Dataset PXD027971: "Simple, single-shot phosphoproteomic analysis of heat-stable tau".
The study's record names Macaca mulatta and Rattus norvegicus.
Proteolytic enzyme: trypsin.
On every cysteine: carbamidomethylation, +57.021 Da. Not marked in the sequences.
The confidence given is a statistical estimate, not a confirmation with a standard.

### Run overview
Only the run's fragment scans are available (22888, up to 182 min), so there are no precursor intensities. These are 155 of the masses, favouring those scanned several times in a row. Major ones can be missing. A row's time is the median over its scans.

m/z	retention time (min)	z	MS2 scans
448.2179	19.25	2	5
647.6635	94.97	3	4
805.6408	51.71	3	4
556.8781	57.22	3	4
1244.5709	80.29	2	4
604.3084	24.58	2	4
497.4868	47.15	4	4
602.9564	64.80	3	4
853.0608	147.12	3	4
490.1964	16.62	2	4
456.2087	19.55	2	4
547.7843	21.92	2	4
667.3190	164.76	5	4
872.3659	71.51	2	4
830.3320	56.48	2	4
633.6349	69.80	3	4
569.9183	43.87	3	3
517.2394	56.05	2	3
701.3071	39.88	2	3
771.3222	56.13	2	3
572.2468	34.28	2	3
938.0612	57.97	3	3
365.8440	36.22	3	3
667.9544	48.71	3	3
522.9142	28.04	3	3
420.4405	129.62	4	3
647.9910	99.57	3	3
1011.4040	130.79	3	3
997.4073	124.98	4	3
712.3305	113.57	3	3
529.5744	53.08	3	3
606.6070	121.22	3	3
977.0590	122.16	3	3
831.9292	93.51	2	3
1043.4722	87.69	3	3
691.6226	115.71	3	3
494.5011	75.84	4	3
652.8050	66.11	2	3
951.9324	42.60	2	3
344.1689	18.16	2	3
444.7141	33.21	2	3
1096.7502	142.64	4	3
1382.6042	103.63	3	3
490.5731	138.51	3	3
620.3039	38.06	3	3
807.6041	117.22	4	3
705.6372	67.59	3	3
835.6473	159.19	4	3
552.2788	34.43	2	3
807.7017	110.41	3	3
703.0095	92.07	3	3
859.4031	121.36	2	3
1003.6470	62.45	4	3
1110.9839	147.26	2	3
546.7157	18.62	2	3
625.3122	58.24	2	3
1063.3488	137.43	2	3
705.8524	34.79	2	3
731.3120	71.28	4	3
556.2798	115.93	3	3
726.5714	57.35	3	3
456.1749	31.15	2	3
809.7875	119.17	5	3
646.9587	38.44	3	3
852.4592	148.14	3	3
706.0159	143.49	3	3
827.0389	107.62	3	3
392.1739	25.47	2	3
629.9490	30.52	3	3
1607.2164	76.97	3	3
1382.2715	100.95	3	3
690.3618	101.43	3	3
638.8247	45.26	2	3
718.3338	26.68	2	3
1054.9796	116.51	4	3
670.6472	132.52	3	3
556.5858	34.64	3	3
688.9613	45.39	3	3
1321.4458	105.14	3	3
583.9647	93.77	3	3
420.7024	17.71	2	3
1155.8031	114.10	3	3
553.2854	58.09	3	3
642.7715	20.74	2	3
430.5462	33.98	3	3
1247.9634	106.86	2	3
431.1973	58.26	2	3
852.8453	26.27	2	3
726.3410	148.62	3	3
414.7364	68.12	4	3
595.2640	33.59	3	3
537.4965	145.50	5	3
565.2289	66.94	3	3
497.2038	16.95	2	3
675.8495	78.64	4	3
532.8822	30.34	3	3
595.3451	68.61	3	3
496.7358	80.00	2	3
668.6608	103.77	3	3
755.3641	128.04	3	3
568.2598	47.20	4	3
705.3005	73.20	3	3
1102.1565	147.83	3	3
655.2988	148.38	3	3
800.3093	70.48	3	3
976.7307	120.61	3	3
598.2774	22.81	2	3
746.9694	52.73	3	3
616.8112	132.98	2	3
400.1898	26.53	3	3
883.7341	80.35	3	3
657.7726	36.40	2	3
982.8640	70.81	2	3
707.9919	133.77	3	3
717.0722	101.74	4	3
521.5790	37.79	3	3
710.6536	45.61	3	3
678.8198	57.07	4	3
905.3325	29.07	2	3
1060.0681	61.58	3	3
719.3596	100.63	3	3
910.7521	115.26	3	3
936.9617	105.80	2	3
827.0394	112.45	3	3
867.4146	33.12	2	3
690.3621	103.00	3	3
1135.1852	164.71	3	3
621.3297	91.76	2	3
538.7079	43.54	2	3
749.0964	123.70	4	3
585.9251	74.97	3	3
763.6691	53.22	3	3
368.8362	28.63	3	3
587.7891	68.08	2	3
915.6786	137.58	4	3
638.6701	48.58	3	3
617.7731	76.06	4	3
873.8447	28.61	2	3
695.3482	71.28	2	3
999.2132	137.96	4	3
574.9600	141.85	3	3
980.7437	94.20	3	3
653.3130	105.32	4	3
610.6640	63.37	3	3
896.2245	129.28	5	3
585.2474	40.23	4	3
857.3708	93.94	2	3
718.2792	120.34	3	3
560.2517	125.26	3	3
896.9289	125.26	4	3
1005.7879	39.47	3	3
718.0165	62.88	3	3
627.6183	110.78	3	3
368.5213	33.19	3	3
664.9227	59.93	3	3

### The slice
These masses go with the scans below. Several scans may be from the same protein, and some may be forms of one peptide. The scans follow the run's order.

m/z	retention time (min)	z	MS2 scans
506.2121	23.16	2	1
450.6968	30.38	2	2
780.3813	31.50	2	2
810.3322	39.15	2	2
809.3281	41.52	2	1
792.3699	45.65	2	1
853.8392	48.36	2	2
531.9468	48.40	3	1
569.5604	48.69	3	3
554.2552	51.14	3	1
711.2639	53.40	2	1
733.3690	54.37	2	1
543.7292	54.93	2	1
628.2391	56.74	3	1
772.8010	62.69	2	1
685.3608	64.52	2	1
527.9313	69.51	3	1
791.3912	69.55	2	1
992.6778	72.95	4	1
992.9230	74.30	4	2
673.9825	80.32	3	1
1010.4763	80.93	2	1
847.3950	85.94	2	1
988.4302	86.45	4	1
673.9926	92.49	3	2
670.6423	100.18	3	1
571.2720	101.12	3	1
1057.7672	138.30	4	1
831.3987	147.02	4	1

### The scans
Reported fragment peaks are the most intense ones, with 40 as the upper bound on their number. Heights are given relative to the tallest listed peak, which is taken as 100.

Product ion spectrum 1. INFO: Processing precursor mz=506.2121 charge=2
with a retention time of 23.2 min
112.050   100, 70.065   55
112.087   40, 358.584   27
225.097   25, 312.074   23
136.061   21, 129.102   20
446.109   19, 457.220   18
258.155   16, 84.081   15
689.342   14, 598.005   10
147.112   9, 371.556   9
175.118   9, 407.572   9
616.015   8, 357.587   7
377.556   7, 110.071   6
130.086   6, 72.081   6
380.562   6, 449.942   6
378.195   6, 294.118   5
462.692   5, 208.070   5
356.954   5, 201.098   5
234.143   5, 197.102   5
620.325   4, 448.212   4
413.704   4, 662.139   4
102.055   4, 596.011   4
Assignments:
m/z 147.11: y1 +K
m/z 234.14: y2 +S
m/z 378.20: y4 +GS
m/z 620.33: y6 +LE
m/z 462.69: y8^2 +HS(+79.97)
m/z 225.10: b2 +SH
m/z 129.10: y1-18
m/z 130.09: y1-17
m/z 689.34: y7-98
m/z 413.70: y8-98^2
m/z 294.12: b3-98
m/z 197.10: a2
m/z 457.22: p-98^2
m/z 84.08: Imm-K-17
m/z 102.06: Imm-E
m/z 110.07: Imm-H
Proposed peptide: SHS(+79.97)LEGSSK (prob. 99%)

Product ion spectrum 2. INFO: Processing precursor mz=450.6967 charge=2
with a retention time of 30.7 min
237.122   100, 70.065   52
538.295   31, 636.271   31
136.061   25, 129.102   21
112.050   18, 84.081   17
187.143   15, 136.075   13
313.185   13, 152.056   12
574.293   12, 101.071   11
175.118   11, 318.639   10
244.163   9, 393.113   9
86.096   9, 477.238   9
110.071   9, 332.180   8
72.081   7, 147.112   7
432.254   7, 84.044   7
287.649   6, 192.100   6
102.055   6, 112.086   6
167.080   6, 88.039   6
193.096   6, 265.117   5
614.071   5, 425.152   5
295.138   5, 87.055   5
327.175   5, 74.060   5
Assignments:
m/z 147.11: y1 +K
m/z 244.16: y2 +P
m/z 636.27: y5 +PQS(+79.97)
m/z 318.64: y5^2
m/z 265.12: b2 +TY
m/z 129.10: y1-18
m/z 313.19: y3-98
m/z 538.30: y5-98
m/z 74.06: a1
m/z 237.12: a2
m/z 393.11: internal-PQS(+79.97)
m/z 70.07: Imm-P
m/z 84.04: Imm-Q-17
m/z 84.08: Imm-K-17
m/z 101.07: Imm-Q
m/z 136.08: Imm-Y
Proposed peptide: TYPQS(+79.97)PK (prob. 65%); or something else (prob. 35%)

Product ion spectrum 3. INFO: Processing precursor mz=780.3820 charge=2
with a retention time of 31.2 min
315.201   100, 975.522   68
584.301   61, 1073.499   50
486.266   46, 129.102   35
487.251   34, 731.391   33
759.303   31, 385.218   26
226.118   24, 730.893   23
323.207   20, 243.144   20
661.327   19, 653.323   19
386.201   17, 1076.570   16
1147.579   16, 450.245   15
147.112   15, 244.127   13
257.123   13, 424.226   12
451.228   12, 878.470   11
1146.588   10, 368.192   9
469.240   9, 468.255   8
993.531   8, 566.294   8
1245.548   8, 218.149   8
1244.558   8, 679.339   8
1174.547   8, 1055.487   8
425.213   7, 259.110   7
Assignments: -
Proposed peptide: no reliable match

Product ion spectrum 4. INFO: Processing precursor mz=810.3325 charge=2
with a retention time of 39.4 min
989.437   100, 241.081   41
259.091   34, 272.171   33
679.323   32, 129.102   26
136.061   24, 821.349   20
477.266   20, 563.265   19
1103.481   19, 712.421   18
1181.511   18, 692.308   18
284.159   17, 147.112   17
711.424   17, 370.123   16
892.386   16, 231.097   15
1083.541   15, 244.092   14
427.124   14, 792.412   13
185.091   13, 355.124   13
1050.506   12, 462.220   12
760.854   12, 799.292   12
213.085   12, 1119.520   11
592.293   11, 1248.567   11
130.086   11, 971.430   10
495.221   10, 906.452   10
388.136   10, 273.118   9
Assignments:
m/z 147.11: y1 +K
m/z 462.22: y4 +GEE
m/z 563.27: y5 +T
m/z 692.31: y6 +E
m/z 821.35: y7 +E
m/z 892.39: y8 +A
m/z 989.44: y9 +P
m/z 495.22: y9^2
m/z 1103.48: y10 +N
m/z 259.09: b2 +Q(+0.98)E
m/z 388.14: b3 +E
m/z 129.10: y1-18
m/z 130.09: y1-17
m/z 971.43: y9-18
m/z 241.08: b2-18
m/z 370.12: b3-18
m/z 231.10: a2
m/z 244.09: internal-EN
Proposed peptide: Q(+0.98)EEENPAEETGEEK (prob. 99%)

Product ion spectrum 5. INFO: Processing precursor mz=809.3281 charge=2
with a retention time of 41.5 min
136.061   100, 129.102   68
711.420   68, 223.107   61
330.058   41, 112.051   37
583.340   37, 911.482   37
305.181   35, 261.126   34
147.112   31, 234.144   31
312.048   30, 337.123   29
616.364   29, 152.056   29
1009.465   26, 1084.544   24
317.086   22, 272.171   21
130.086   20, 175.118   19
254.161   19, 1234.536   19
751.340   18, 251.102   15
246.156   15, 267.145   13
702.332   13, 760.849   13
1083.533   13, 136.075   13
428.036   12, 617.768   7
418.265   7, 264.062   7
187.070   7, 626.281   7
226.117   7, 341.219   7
Assignments:
m/z 147.11: y1 +K
m/z 234.14: y2 +S
m/z 305.18: y3 +A
m/z 418.27: y4 +L
m/z 616.36: y6 +PT
m/z 251.10: b2 +SY
m/z 129.10: y1-18
m/z 130.09: y1-17
m/z 223.11: a2
m/z 136.08: Imm-Y
Proposed peptide: SYSSKDS(+79.97)S(+79.97)PTLASK (prob. 20%); or SYSS(+79.97)KDS(+79.97)SPTLASK (prob. 15%); or SYSS(+79.97)KDSS(+79.97)PTLASK (prob. 15%); or SYS(+79.97)SKDS(+79.97)SPTLASK (prob. 10%); or something else (prob. 40%)

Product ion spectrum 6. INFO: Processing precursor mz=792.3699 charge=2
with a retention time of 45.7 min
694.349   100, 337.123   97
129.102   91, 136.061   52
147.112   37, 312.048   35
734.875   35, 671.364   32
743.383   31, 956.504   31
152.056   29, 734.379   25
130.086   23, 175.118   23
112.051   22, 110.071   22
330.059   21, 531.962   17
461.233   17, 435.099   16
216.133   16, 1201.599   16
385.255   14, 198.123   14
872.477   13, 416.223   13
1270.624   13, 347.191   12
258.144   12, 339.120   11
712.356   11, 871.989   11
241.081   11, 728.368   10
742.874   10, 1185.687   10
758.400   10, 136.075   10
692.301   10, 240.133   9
Assignments:
m/z 147.11: y1 +K
m/z 347.19: y3 +AE
m/z 461.23: y4 +N
m/z 671.36: y6 +PL
m/z 758.40: y7 +S
m/z 956.50: y9 +PT
m/z 1201.60: y12 +TGS
m/z 216.13: b2 +KS
m/z 129.10: y1-18
m/z 130.09: y1-17
m/z 258.14: y2-18
m/z 1270.62: y13-98
m/z 198.12: b2-18
m/z 743.38: p-98^2
Proposed peptide: KSS(+79.97)TGSPTSPLNAEK (prob. 40%); or KSS(+79.97)TGSPTSPINAEK (prob. 40%); or KSSTGS(+79.97)PTSPLNAEK (prob. 15%)

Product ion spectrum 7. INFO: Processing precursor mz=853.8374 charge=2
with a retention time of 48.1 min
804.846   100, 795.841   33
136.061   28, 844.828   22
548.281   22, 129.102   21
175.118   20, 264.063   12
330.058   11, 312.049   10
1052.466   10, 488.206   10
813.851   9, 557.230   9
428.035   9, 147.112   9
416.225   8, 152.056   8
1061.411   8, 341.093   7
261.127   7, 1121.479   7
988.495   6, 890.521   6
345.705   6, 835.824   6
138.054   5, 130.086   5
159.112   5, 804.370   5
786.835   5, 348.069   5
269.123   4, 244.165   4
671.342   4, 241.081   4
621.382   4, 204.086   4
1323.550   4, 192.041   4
Assignments:
m/z 175.12: y1 +R
m/z 548.28: y4 +PFE
m/z 1052.47: y10
m/z 488.21: b4
m/z 1121.48: y11-98
m/z 1323.55: y13-98
m/z 269.12: b2-17
m/z 557.23: b5-98
m/z 1061.41: b11-98
m/z 804.85: p-98^2
m/z 844.83: p-18^2
Proposed peptide: ERSDS(+79.97)GGSSSEPFER (prob. 80%); or something else (prob. 20%)

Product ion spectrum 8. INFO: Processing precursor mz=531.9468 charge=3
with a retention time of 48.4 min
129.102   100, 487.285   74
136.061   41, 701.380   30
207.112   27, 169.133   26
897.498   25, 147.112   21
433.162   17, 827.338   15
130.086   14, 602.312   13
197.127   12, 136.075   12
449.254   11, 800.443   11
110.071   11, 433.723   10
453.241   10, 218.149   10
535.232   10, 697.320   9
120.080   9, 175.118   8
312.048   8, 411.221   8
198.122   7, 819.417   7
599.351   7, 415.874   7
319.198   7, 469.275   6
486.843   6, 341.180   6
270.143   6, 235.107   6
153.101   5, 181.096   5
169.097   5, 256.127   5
Assignments:
m/z 147.11: y1 +K
m/z 218.15: y2 +A
m/z 319.20: y3 +T
m/z 487.29: y5 +PA
m/z 602.31: y6 +D
m/z 701.38: y7 +V
m/z 800.44: y8 +V
m/z 897.50: y9 +P
m/z 449.25: y9^2
m/z 697.32: b6
m/z 129.10: y1-18
m/z 130.09: y1-17
m/z 469.28: y5-18
m/z 198.12: b2-98
m/z 599.35: b6-98
m/z 270.14: internal-PAT
m/z 341.18: internal-PATA
m/z 411.22: internal-PVVD
Proposed peptide: KS(+79.97)SSVKPVVDPATAK (prob. 50%); or KSSS(+79.97)VKPVVDPATAK (prob. 25%); or KSS(+79.97)SVKPVVDPATAK (prob. 25%)

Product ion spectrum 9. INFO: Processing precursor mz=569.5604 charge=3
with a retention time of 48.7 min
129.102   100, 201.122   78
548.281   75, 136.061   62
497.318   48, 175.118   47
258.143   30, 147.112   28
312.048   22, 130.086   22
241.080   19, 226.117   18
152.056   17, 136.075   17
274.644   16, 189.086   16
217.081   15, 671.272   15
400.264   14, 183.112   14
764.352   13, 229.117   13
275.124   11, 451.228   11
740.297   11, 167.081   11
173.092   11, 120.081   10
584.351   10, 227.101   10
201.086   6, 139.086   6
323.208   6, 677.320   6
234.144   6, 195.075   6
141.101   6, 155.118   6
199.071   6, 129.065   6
Assignments:
m/z 175.12: y1 +R
m/z 451.23: y3 +FE
m/z 226.12: y3^2
m/z 548.28: y4 +P
m/z 274.64: y4^2
m/z 677.32: y5 +E
m/z 764.35: y6 +S
m/z 671.27: b7-98
m/z 120.08: Imm-F
Proposed peptide: ERSDS(+79.97)GGSSSEPFER (prob. 25%); or ERS(+79.97)DSGGSSSEPFER (prob. 25%); or ERSDSGGSS(+79.97)SEPFER (prob. 20%); or ERSDSGGS(+79.97)SSEPFER (prob. 20%)

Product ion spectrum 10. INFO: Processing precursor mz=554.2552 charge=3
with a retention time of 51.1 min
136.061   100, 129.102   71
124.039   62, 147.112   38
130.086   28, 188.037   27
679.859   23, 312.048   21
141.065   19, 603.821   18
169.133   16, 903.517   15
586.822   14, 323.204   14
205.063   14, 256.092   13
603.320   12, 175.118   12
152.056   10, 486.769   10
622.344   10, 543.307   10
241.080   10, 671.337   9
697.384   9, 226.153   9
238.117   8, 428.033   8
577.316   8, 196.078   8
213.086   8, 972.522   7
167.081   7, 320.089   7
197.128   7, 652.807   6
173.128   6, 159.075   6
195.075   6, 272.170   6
Assignments:
m/z 147.11: y1 +K
m/z 577.32: y5
m/z 903.52: y8 +PTK
m/z 671.34: y12^2
m/z 205.06: b2 +GM(+15.99)
m/z 320.09: b3 +D
m/z 129.10: y1-18
m/z 130.09: y1-17
m/z 972.52: y9-98
m/z 486.77: y9-98^2
m/z 543.31: y10-98^2
m/z 586.82: y11-98^2
m/z 622.34: y12-98^2
m/z 679.86: y13-98^2
m/z 141.07: b2-64
m/z 256.09: b3-64
Proposed peptide: GM(+15.99)DASLS(+79.97)PTKTETVK (prob. 98%)

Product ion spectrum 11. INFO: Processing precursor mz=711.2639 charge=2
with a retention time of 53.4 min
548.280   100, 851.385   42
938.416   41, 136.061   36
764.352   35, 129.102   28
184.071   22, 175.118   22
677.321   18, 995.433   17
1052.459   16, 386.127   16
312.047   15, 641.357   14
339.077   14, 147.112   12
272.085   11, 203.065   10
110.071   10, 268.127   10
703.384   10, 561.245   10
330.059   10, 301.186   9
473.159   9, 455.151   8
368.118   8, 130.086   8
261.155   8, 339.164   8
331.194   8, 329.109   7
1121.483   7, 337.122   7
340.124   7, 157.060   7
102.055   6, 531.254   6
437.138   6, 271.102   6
Assignments:
m/z 175.12: y1 +R
m/z 548.28: y4 +PFE
m/z 677.32: y5 +E
m/z 764.35: y6 +S
m/z 851.39: y7 +S
m/z 938.42: y8 +S
m/z 995.43: y9 +G
m/z 1052.46: y10 +G
m/z 203.07: b2 +SD
m/z 531.25: y4-17
m/z 1121.48: y11-98
m/z 561.25: y11-98^2
m/z 272.09: b3-98
m/z 329.11: b4-98
m/z 386.13: b5-98
m/z 473.16: b6-98
m/z 102.06: Imm-E
Proposed peptide: SDS(+79.97)GGSSSEPFER (prob. 98%)

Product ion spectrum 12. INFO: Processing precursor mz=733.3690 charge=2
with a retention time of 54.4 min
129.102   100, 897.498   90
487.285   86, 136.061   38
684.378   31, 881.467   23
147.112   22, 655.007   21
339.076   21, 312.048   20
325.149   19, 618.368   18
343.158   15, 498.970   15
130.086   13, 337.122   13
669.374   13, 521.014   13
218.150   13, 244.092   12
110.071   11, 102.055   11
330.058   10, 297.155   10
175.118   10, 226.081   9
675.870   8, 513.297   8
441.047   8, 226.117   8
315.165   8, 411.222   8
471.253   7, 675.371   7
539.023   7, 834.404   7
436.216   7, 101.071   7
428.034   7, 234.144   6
Assignments:
m/z 147.11: y1 +K
m/z 218.15: y2 +A
m/z 487.29: y5 +PAT
m/z 897.50: y9
m/z 513.30: y10^2 +K
m/z 129.10: y1-18
m/z 130.09: y1-17
m/z 244.09: b3-98
m/z 343.16: b4-98
m/z 471.25: b5-98
m/z 881.47: b9-98
m/z 684.38: p-98^2
m/z 411.22: internal-PVVD
Proposed peptide: S(+79.97)SSVKPVVDPATAK (prob. 50%); or SSS(+79.97)VKPVVDPATAK (prob. 25%); or SS(+79.97)SVKPVVDPATAK (prob. 15%)

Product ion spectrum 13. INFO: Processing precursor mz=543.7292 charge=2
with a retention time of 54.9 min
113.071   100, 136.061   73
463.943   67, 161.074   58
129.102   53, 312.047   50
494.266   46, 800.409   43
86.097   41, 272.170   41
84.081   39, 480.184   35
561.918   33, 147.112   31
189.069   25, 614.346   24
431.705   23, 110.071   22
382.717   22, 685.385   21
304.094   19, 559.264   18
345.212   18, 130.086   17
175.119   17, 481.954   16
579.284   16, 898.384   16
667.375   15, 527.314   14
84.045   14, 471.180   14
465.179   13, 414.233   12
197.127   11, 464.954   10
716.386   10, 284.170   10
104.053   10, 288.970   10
Assignments:
m/z 147.11: y1 +K
m/z 345.21: y3 +PT
m/z 898.38: y8
m/z 189.07: b2 +GM
m/z 304.09: b3 +D
m/z 129.10: y1-18
m/z 130.09: y1-17
m/z 414.23: y4-98
m/z 527.31: y5-98
m/z 614.35: y6-98
m/z 685.39: y7-98
m/z 800.41: y8-98
m/z 161.07: a2
m/z 84.08: Imm-K-17
m/z 86.10: Imm-L/I
m/z 104.05: Imm-M
Proposed peptide: GMDASLS(+79.97)PTK (prob. 98%)

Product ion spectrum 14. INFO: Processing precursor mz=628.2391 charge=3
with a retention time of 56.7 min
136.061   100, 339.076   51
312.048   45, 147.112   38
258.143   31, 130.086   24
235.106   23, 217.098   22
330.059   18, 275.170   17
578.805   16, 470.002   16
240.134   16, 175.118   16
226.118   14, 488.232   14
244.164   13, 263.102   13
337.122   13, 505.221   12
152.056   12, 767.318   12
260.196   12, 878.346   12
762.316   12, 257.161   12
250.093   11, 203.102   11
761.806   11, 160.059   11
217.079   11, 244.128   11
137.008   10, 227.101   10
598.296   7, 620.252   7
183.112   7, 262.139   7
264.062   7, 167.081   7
Assignments:
m/z 147.11: y1 +K
m/z 275.17: y2 +Q
m/z 505.22: y4 +DD
m/z 620.25: y5 +D
m/z 767.32: y6 +F
m/z 263.10: b2 +FD
m/z 130.09: y1-17
m/z 257.16: y2-18
m/z 258.14: y2-17
m/z 878.35: y7-17
m/z 235.11: a2
Proposed peptide: FDGES(+79.97)DKEQFDDDQK (prob. 90%)

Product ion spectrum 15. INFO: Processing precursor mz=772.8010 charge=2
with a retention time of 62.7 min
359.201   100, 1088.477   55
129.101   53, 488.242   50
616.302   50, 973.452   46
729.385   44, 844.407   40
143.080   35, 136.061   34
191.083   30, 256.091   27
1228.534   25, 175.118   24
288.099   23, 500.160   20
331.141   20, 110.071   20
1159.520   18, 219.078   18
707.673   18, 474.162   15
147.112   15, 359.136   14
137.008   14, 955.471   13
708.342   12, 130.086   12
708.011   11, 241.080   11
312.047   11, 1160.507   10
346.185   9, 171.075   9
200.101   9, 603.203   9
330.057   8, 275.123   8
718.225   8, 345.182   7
Assignments:
m/z 175.12: y1 +R
m/z 359.20: y3 +PS
m/z 488.24: y4 +E
m/z 616.30: y5 +Q
m/z 729.39: y6 +L
m/z 844.41: y7 +D
m/z 973.45: y8 +E
m/z 1088.48: y9 +D
m/z 1159.52: y10 +A
m/z 219.08: b2 +SM
m/z 1228.53: y11-98
m/z 288.10: b3-98
m/z 359.14: b4-98
m/z 474.16: b5-98
m/z 603.20: b6-98
m/z 718.23: b7-98
m/z 191.08: a2
Proposed peptide: SMS(+79.97)ADEDLQEPSR (prob. 98%)

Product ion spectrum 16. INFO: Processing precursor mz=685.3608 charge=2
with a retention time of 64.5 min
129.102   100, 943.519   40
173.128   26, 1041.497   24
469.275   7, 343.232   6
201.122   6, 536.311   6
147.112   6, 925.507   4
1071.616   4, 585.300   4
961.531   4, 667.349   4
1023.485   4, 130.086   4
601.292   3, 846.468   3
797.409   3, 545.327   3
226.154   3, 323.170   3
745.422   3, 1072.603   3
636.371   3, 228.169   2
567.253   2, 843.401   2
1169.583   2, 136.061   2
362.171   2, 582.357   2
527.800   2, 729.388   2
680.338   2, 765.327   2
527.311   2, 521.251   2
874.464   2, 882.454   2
Assignments:
m/z 147.11: y1 +K
m/z 343.23: y3 +PV
m/z 567.25: y5 +GS(+79.97)
m/z 680.34: y6 +I
m/z 843.40: y7 +Y
m/z 1041.50: y9 +PT
m/z 521.25: y9^2
m/z 1169.58: y10 +K
m/z 585.30: y10^2
m/z 201.12: b2 +TV
m/z 527.31: b5 +KPT
m/z 129.10: y1-18
m/z 130.09: y1-17
m/z 228.17: y2-18
m/z 469.28: y5-98
m/z 582.36: y6-98
m/z 745.42: y7-98
m/z 846.47: y8-98
m/z 943.52: y9-98
m/z 1023.49: y9-18
m/z 1071.62: y10-98
m/z 536.31: y10-98^2
m/z 173.13: a2
m/z 636.37: p-98^2
m/z 226.15: internal-KP
m/z 362.17: internal-PTY
Proposed peptide: TVKPTYIGS(+79.97)PVK (prob. 99%)

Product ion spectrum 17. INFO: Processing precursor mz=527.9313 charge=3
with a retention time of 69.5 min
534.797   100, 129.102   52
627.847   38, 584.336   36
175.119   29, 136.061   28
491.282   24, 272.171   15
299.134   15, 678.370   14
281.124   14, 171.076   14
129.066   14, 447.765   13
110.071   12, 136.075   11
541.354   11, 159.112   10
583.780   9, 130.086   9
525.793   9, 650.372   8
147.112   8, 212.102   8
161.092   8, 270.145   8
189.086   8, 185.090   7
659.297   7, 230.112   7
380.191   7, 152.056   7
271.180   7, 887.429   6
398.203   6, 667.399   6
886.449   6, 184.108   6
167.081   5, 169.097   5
Assignments:
m/z 175.12: y1 +R
m/z 541.35: y4 +PLR
m/z 271.18: y4^2
m/z 583.78: y11^2
m/z 129.07: b2 +GA
m/z 230.11: b3 +T
m/z 667.40: y6-98
m/z 447.77: y9-98^2
m/z 491.28: y10-98^2
m/z 534.80: y11-98^2
m/z 584.34: y12-98^2
m/z 627.85: y13-98^2
m/z 678.37: y14-98^2
m/z 212.10: b3-18
m/z 299.13: b4-18
m/z 398.20: b5-18
m/z 161.09: internal-TS-28
m/z 171.08: internal-TS-18
m/z 189.09: internal-TS
Proposed peptide: GATSVSSGGLGS(+79.97)PLRR (prob. 98%)

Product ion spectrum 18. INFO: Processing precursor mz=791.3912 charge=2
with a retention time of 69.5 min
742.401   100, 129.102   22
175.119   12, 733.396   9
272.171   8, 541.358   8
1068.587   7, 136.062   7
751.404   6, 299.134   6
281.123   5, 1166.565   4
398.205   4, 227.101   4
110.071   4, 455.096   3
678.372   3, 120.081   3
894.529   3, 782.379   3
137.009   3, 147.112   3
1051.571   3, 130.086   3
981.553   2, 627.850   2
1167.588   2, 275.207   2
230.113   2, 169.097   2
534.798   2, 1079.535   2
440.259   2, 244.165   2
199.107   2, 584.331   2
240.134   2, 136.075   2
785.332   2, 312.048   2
The same neutral mass as scan 17, in a different charge state and at about the same time. The peaks in common include scan 17's b3, y1 and y4.
Assignments:
m/z 175.12: y1 +R
m/z 541.36: y4 +PLR
m/z 1079.54: y10
m/z 1166.57: y11 +S
m/z 230.11: b3 +GAT
m/z 894.53: y9-98
m/z 981.55: y10-98
m/z 1068.59: y11-98
m/z 534.80: y11-98^2
m/z 584.33: y12-98^2
m/z 627.85: y13-98^2
m/z 678.37: y14-98^2
m/z 299.13: b4-18
m/z 398.21: b5-18
m/z 742.40: p-98^2
m/z 782.38: p-18^2
Proposed peptide: GATSVSSGGLGS(+79.97)PLRR (prob. 95%)

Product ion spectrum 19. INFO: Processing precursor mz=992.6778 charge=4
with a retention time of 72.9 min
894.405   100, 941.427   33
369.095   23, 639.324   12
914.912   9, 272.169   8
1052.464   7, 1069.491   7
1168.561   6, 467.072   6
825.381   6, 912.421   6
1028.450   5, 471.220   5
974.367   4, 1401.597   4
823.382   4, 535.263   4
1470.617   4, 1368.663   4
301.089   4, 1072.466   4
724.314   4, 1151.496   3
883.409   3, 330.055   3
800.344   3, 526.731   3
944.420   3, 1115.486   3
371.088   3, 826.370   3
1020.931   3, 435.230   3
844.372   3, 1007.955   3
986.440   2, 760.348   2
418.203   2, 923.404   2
Assignments:
m/z 535.26: y5
m/z 844.37: y8 +GHD
m/z 941.43: y9 +P
m/z 471.22: y9^2
m/z 1069.49: y10 +Q
m/z 1168.56: y11 +V
m/z 1368.66: y13 +SL
m/z 914.91: y17^2
m/z 1007.96: y19^2 +GE
m/z 1072.47: y20^2 +E
m/z 1151.50: y22^2 +SA
m/z 800.34: b8
m/z 1028.45: b10 +DL
m/z 1115.49: b11 +S
m/z 1401.60: b15
m/z 826.37: y8-18
m/z 923.40: y9-18
m/z 1052.46: y10-17
m/z 526.73: y10-17^2
m/z 1470.62: b16-98
m/z 1020.93: b22-98^2
Proposed peptide: GEKGQNGEDLSTGGAS(+79.97)PSAEGEPM(+15.99)SESLVQPGHDSEATK selected as M+1 (prob. 65%); or GEKGQNGEDLSTGGAS(+79.97)PSAEGEP(+15.99)MSESLVQPGHDSEATK selected as M+1 (prob. 15%); or something else (prob. 20%)

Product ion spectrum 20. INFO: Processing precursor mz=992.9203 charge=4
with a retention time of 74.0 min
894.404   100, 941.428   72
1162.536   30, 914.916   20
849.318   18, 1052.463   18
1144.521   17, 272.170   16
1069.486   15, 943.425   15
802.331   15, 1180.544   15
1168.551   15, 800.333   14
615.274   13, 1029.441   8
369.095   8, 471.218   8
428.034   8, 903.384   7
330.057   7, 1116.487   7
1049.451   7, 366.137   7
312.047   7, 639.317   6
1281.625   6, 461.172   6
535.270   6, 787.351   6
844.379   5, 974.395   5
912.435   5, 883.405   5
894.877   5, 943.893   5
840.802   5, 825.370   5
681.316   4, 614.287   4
Assignments:
m/z 535.27: y5
m/z 787.35: y7 +HD
m/z 844.38: y8 +G
m/z 941.43: y9 +P
m/z 471.22: y9^2
m/z 1069.49: y10 +Q
m/z 1168.55: y11 +V
m/z 1281.63: y12 +L
m/z 914.92: y17^2
m/z 615.27: b6
m/z 1029.44: b10
m/z 1052.46: y10-17
Proposed peptide: GEKGQN(+0.98)GEDLS(+79.97)TGGASPSAEGEPM(+15.99)SESLVQPGHDSEATK selected as M+1 (prob. 70%); or GEKGQNGEDLSTGGAS(+79.97)PSAEGEPM(+15.99)SESLVQPGHDSEATK selected as M+2 (prob. 10%); or something else (prob. 20%)

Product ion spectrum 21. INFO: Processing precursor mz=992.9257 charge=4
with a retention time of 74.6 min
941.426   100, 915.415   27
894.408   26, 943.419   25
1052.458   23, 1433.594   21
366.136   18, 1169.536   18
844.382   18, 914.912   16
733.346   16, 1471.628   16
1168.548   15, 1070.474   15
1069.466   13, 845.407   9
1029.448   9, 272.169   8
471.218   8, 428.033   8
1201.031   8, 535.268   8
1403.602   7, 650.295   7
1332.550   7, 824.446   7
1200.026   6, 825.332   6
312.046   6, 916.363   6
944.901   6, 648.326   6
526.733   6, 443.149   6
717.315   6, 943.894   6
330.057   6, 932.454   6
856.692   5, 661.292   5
Assignments:
m/z 535.27: y5
m/z 650.30: y6 +D
m/z 844.38: y8 +GH
m/z 941.43: y9 +P
m/z 471.22: y9^2
m/z 1069.47: y10 +Q
m/z 1168.55: y11 +V
m/z 914.91: y17^2
m/z 1200.03: y23^2
m/z 916.36: b9
m/z 1029.45: b10 +L
m/z 1052.46: y10-17
m/z 526.73: y10-17^2
m/z 1471.63: b16-98
m/z 915.42: y17^2 M+1
m/z 1070.47: y10 M+1
Proposed peptide: GEKGQN(+0.98)GEDLS(+79.97)TGGASPSAEGEPM(+15.99)SESLVQPGHDSEATK selected as M+1 (prob. 55%); or something else (prob. 45%)

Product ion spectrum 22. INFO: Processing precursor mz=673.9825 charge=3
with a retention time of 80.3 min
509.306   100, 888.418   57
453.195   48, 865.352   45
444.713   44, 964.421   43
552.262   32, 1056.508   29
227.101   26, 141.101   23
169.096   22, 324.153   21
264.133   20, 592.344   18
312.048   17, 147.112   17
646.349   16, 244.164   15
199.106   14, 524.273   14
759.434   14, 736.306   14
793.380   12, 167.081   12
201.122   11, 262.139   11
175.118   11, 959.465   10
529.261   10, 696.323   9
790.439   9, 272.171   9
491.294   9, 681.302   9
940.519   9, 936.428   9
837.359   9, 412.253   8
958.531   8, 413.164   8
Assignments:
m/z 147.11: y1 +K
m/z 244.16: y2 +P
m/z 412.25: y4 +PA
m/z 509.31: y5 +P
m/z 888.42: y8 +PTT(+79.97)
m/z 444.71: y8^2
m/z 1056.51: y10 +PA
m/z 413.16: b4
m/z 736.31: b7 +PPE
m/z 865.35: b8 +E
m/z 964.42: b9 +V
m/z 592.34: y6-98
m/z 790.44: y8-98
m/z 958.53: y10-98
m/z 837.36: a8
m/z 936.43: a9
m/z 141.10: internal-PA-28
m/z 169.10: internal-PA
m/z 199.11: internal-PT
m/z 227.10: internal-PE
m/z 324.15: internal-PEP
m/z 453.20: internal-EPPE
m/z 552.26: internal-PPEEV
Proposed peptide: EGPEPPEEVPAPTT(+79.97)PPAPK (prob. 95%)

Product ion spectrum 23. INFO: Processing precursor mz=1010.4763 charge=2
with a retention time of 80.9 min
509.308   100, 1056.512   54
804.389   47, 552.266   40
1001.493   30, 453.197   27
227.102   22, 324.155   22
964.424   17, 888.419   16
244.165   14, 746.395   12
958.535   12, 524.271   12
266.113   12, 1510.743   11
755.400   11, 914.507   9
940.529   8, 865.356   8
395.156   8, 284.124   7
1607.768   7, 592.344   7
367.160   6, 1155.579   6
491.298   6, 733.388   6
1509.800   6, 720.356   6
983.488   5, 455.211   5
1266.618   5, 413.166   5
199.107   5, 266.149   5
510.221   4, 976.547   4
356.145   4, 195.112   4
Same neutral mass as scan 22, at another charge. Recurring here: that scan's b4, b8, b9, y2, y5, y8 and y10.
Assignments:
m/z 244.17: y2 +PK
m/z 509.31: y5 +PPA
m/z 888.42: y8 +PTT(+79.97)
m/z 1056.51: y10 +PA
m/z 1155.58: y11 +V
m/z 1607.77: y15
m/z 804.39: y15^2
m/z 284.12: b3 +EGP
m/z 413.17: b4 +E
m/z 510.22: b5 +P
m/z 865.36: b8 +PEE
m/z 964.42: b9 +V
m/z 592.34: y6-98
m/z 958.54: y10-98
m/z 1266.62: y12-18
m/z 1509.80: y15-98
m/z 755.40: y15-98^2
m/z 266.11: b3-18
m/z 395.16: b4-18
m/z 195.11: internal-PP
m/z 199.11: internal-PT
m/z 227.10: internal-PE
m/z 266.15: internal-PAP
m/z 324.16: internal-PEP
m/z 356.15: internal-PEE
m/z 453.20: internal-EPPE
m/z 455.21: internal-PEEV
m/z 552.27: internal-PPEEV
Proposed peptide: EGPEPPEEVPAPTT(+79.97)PPAPK (prob. 85%); or something else (prob. 15%)

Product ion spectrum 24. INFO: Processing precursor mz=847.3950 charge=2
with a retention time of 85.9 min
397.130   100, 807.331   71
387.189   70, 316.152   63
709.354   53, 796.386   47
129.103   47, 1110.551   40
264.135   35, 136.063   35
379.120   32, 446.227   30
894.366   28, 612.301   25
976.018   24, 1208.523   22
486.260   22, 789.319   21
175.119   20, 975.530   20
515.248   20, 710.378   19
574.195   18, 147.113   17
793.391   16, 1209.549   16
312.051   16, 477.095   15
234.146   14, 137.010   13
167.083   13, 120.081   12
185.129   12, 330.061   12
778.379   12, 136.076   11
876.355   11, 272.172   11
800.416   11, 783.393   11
Assignments:
m/z 147.11: y1 +K
m/z 234.15: y2 +S
m/z 446.23: y4 +PD
m/z 807.33: y7 +PPS(+79.97)
m/z 894.37: y8 +S
m/z 1208.52: y11 +SNI
m/z 316.15: b3 +SDL
m/z 387.19: b4 +A
m/z 486.26: b5 +V
m/z 800.42: b8 +SNI
m/z 129.10: y1-18
m/z 515.25: y5-98
m/z 612.30: y6-98
m/z 709.35: y7-98
m/z 789.32: y7-18
m/z 796.39: y8-98
m/z 876.36: y8-18
m/z 1110.55: y11-98
m/z 783.39: b8-17
m/z 185.13: internal-LA
m/z 574.20: internal-PPS(+79.97)PD
Proposed peptide: SDLAVSNISPPS(+79.97)PDSK (prob. 90%)

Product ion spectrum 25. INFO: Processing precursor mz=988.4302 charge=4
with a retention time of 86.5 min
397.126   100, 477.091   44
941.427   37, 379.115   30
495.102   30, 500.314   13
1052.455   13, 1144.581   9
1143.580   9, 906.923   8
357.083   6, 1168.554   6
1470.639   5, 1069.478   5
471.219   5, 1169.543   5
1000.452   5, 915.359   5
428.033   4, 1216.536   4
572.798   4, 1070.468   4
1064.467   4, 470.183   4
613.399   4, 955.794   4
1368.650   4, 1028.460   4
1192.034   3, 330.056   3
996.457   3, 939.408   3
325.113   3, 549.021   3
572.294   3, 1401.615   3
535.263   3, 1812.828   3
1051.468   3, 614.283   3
Assignments:
m/z 535.26: y5
m/z 941.43: y9
m/z 471.22: y9^2
m/z 1069.48: y10 +Q
m/z 1168.55: y11 +V
m/z 1368.65: y13 +SL
m/z 1812.83: y17
m/z 906.92: y17^2
m/z 1064.47: y20^2 +EGE
m/z 1192.03: y23^2 +PSA
m/z 614.28: b6
m/z 915.36: b9 +GED
m/z 1028.46: b10 +L
m/z 1216.54: b12 +ST
m/z 1401.62: b15 +GGA
m/z 1051.47: y10-18
m/z 1052.46: y10-17
m/z 1470.64: b16-98
Proposed peptide: GEKGQNGEDLSTGGAS(+79.97)PSAEGEPMSESLVQPGHDSEATK (prob. 85%); or something else (prob. 15%)

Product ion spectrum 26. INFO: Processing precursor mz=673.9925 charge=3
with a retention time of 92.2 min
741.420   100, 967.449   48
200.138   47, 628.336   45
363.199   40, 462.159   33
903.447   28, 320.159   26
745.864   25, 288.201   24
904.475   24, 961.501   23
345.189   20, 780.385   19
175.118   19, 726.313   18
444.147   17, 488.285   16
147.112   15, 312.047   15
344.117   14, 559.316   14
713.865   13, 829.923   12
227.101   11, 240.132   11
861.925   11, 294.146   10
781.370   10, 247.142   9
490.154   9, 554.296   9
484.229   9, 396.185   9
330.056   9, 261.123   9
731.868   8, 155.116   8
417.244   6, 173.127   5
Assignments:
m/z 147.11: y1 +K
m/z 294.15: y2 +M(+15.99)
m/z 554.30: y4 +FL
m/z 967.45: y9
m/z 484.23: y9^2
m/z 200.14: b2 +AK
m/z 363.20: b3 +Y
m/z 903.45: y9-64
m/z 731.87: y14-98^2
m/z 780.39: y15-98^2
m/z 861.93: y16-98^2
m/z 345.19: b3-18
Proposed peptide: AKYPS(+79.97)LGQKPGGSDFLM(+15.99)K (prob. 90%)

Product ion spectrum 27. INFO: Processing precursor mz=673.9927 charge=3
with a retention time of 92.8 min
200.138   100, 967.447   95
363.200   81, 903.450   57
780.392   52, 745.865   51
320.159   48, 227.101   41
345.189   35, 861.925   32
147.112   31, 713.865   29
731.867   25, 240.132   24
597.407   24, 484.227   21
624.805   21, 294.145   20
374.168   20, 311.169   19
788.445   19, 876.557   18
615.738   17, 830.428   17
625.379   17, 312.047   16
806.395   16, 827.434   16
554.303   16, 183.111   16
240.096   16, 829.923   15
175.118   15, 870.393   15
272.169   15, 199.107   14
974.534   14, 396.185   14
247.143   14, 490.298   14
The same precursor as scan 26. Recurring here: that scan's b2, b3, y1, y2, y9 and y9^2.
Assignments:
m/z 147.11: y1 +K
m/z 294.15: y2 +M(+15.99)
m/z 870.39: y8
m/z 967.45: y9 +P
m/z 484.23: y9^2
m/z 200.14: b2 +AK
m/z 363.20: b3 +Y
m/z 490.30: y4-64
m/z 806.40: y8-64
m/z 903.45: y9-64
m/z 731.87: y14-98^2
m/z 780.39: y15-98^2
m/z 861.93: y16-98^2
m/z 183.11: b2-17
m/z 345.19: b3-18
m/z 827.43: b8-98
Proposed peptide: AKYPS(+79.97)LGQKPGGSDFLM(+15.99)K (prob. 99%)

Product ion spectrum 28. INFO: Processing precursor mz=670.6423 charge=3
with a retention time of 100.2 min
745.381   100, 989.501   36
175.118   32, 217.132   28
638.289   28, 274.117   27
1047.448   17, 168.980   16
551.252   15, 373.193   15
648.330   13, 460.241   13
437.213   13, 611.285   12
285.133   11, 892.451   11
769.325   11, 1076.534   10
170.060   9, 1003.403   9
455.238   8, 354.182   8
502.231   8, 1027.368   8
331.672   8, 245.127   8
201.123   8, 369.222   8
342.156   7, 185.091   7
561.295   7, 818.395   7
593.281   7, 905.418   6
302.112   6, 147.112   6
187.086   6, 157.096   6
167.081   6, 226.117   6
Assignments:
m/z 175.12: y1 +R
m/z 561.30: y5
m/z 648.33: y6 +S
m/z 745.38: y7 +P
m/z 373.19: y7^2
m/z 892.45: y8 +F
m/z 989.50: y9 +P
m/z 1076.53: y10 +S
m/z 285.13: b2 +FH
m/z 342.16: b3 +G
m/z 455.24: b4 +L
m/z 245.13: y2-17
m/z 611.29: b6-98
m/z 1003.40: b9-18
m/z 157.10: internal-SP-28
m/z 167.08: internal-SP-18
m/z 185.09: internal-SP
m/z 201.12: internal-LS
m/z 226.12: internal-PQ
Proposed peptide: FHGLSS(+79.97)PQSPFPSTPTSR (prob. 75%); or FHGLS(+79.97)SPQSPFPSTPTSR (prob. 20%)

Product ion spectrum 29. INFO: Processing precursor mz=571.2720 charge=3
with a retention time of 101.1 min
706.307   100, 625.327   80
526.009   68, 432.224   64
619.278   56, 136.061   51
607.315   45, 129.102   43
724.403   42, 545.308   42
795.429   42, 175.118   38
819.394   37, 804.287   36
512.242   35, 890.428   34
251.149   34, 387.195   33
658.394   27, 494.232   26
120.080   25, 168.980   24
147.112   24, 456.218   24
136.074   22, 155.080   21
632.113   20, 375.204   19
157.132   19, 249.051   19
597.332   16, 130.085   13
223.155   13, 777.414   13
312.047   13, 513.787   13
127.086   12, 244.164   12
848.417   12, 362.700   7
Assignments:
m/z 175.12: y1 +R
m/z 387.20: y3 +PD
m/z 804.29: y6 +SYS(+79.97)
m/z 251.15: b2 +HL
m/z 512.24: b5 +SSS
m/z 625.33: b6 +I
m/z 362.70: b7^2 +V
m/z 795.43: b8 +A
m/z 456.22: y4-98
m/z 619.28: y5-98
m/z 706.31: y6-98
m/z 819.39: y7-98
m/z 890.43: y8-98
m/z 494.23: b5-18
m/z 607.32: b6-18
m/z 777.41: b8-18
m/z 223.16: a2
m/z 597.33: a6
m/z 136.07: Imm-Y
Proposed peptide: HLSSSIVAISYS(+79.97)PDR (prob. 99%)

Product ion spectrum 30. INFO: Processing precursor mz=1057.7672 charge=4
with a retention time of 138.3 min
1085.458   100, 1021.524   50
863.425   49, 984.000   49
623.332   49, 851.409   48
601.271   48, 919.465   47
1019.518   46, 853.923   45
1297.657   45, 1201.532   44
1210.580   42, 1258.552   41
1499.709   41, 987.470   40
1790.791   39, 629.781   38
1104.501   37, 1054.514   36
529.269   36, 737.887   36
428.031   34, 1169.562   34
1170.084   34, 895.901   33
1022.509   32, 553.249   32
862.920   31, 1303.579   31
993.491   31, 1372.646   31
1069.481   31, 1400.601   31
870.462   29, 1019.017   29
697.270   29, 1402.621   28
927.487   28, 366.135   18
Assignments:
m/z 1085.46: y9
m/z 1400.60: y12 +SLD
m/z 1790.79: y16
m/z 895.90: y16^2
m/z 623.33: b11^2
m/z 737.89: b13^2 +TQ
m/z 862.92: b15^2 +SY
m/z 919.47: b16^2 +L
m/z 984.00: b17^2 +Q(+0.98)
m/z 1019.52: b18^2 +A
m/z 1170.08: b21^2 +ATE
m/z 853.92: b15-18^2
m/z 863.43: b15^2 M+1
Proposed peptide: SIIQRPLGDHQTQSYLQ(+0.98)AATEVPVGHSLDPSVNY(+79.97)NSPK (prob. 35%); or SIIQRPLGDHQTQSYLQAATEVPVGHSLDPSVNY(+79.97)NSPK selected as M+1 (prob. 15%); or something else (prob. 50%)

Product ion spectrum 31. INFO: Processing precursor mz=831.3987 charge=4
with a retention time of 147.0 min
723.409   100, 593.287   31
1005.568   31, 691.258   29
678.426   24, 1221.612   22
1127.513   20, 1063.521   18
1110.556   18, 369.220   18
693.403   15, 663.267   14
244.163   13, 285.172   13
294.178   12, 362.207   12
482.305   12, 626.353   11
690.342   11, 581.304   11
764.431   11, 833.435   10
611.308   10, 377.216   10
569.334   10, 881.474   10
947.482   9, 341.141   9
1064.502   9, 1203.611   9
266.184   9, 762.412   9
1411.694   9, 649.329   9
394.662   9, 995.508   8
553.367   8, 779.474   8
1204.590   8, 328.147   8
Assignments:
m/z 569.33: y5
m/z 285.17: y5^2
m/z 626.35: y6 +G
m/z 723.41: y7 +P
m/z 362.21: y7^2
m/z 881.47: y9 +GT
m/z 995.51: y10 +N
m/z 1221.61: y12 +PE
m/z 611.31: y12^2
m/z 691.26: b6
m/z 1203.61: y12-18
m/z 1204.59: y12-17
m/z 593.29: b6-98
m/z 690.34: b7-98
m/z 663.27: a6
m/z 294.18: internal-PPV
m/z 341.14: internal-PEN
m/z 649.33: internal-PPPPPY
Proposed peptide: SET(+79.97)PPVPPPPPYLANYPGFPENGTPGPPISR (prob. 60%); or S(+79.97)ETPPVPPPPPYLANYPGFPENGTPGPPISR (prob. 30%)

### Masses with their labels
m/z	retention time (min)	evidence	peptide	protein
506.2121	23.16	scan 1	SHS(+79.97)LEGSSK	Dlgap2
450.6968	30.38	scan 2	TYPQS(+79.97)PK (uncertain)	Map7d2, if the peptide is right
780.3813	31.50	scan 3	unknown	-
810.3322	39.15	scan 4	Q(+0.98)EEENPAEETGEEK	Ensa
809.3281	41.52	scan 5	SYSSKDS(+79.97)S(+79.97)PTLASK (only a guess)	Sipa1l1, if the peptide is right
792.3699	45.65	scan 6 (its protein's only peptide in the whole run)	KSS(+79.97)TGSPTSPLNAEK (site uncertain)	MYLK (rests on one peptide)
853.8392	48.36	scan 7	ERSDS(+79.97)GGSSSEPFER (uncertain)	Prrc2a, if the peptide is right
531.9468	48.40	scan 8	KS(+79.97)SSVKPVVDPATAK (site uncertain)	Ciapin1
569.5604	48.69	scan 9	ERSDS(+79.97)GGSSSEPFER (site uncertain)	Prrc2a
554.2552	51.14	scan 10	GM(+15.99)DASLS(+79.97)PTKTETVK	Macf1
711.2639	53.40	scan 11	SDS(+79.97)GGSSSEPFER	Prrc2a
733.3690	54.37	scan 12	S(+79.97)SSVKPVVDPATAK (site uncertain)	Ciapin1
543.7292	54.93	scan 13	GMDASLS(+79.97)PTK	Macf1
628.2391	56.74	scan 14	FDGES(+79.97)DKEQFDDDQK	Camsap2
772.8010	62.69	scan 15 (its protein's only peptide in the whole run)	SMS(+79.97)ADEDLQEPSR	Nelfe (rests on one peptide)
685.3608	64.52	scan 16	TVKPTYIGS(+79.97)PVK	Map7d2
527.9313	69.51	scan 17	GATSVSSGGLGS(+79.97)PLRR	Map7d2
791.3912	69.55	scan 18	GATSVSSGGLGS(+79.97)PLRR	Map7d2
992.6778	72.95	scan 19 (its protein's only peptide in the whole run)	GEKGQNGEDLSTGGAS(+79.97)PSAEGEPM(+15.99)SESLVQPGHDSEATK selected as M+1 (uncertain)	Hexim1, if the peptide is right (rests on one peptide)
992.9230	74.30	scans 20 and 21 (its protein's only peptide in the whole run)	GEKGQN(+0.98)GEDLS(+79.97)TGGASPSAEGEPM(+15.99)SESLVQPGHDSEATK selected as M+1 (uncertain)	Hexim1, if the peptide is right (rests on one peptide)
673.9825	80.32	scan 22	EGPEPPEEVPAPTT(+79.97)PPAPK	Prrc2a
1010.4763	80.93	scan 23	EGPEPPEEVPAPTT(+79.97)PPAPK	Prrc2a
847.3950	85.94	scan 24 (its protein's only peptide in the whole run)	SDLAVSNISPPS(+79.97)PDSK	C5h8orf34 (rests on one peptide)
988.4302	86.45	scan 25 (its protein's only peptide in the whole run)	GEKGQNGEDLSTGGAS(+79.97)PSAEGEPMSESLVQPGHDSEATK	Hexim1 (rests on one peptide)
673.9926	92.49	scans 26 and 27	AKYPS(+79.97)LGQKPGGSDFLM(+15.99)K	Ensa
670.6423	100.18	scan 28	FHGLSS(+79.97)PQSPFPSTPTSR (site uncertain)	Sipa1l1
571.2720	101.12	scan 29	HLSSSIVAISYS(+79.97)PDR	Map7d2
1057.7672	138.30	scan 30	SIIQRPLGDHQTQSYLQ(+0.98)AATEVPVGHSLDPSVNY(+79.97)NSPK (only a guess)	Dlgap2, if the peptide is right
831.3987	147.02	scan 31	SET(+79.97)PPVPPPPPYLANYPGFPENGTPGPPISR (site uncertain)	Prrc2a

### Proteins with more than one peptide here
- Scans 4, 26 and 27: 2 peptides of Alpha-endosulfine (Ensa, P60841, Rattus norvegicus). These scans cover residues 5-18 and 39-56 of its 121 residues.
- Scans 8 and 12: 2 peptides of Anamorsin (Ciapin1, Q5XID1, Rattus norvegicus). These scans cover residues 180-194 of its 309 residues.
- Scans 9, 11, 22, 23 and 31: 4 peptides of Protein PRRC2A (Prrc2a, Q6MG48, Rattus norvegicus). These scans cover residues 596-614, 758-772 and 824-854 of its 2161 residues. Scan 7 may belong here too.
- Scans 10 and 13: 2 peptides of Microtubule-actin cross-linking factor 1 (Macf1, D3ZHV2, Rattus norvegicus). These scans cover residues 2423-2437 of its 5430 residues.
- Scans 16, 17, 18 and 29: 3 peptides of MAP7 domain-containing protein 2 (Map7d2, D4A4L4, Rattus norvegicus). These scans cover residues 221-235, 288-303 and 333-344 of its 763 residues. Scan 2 may belong here too.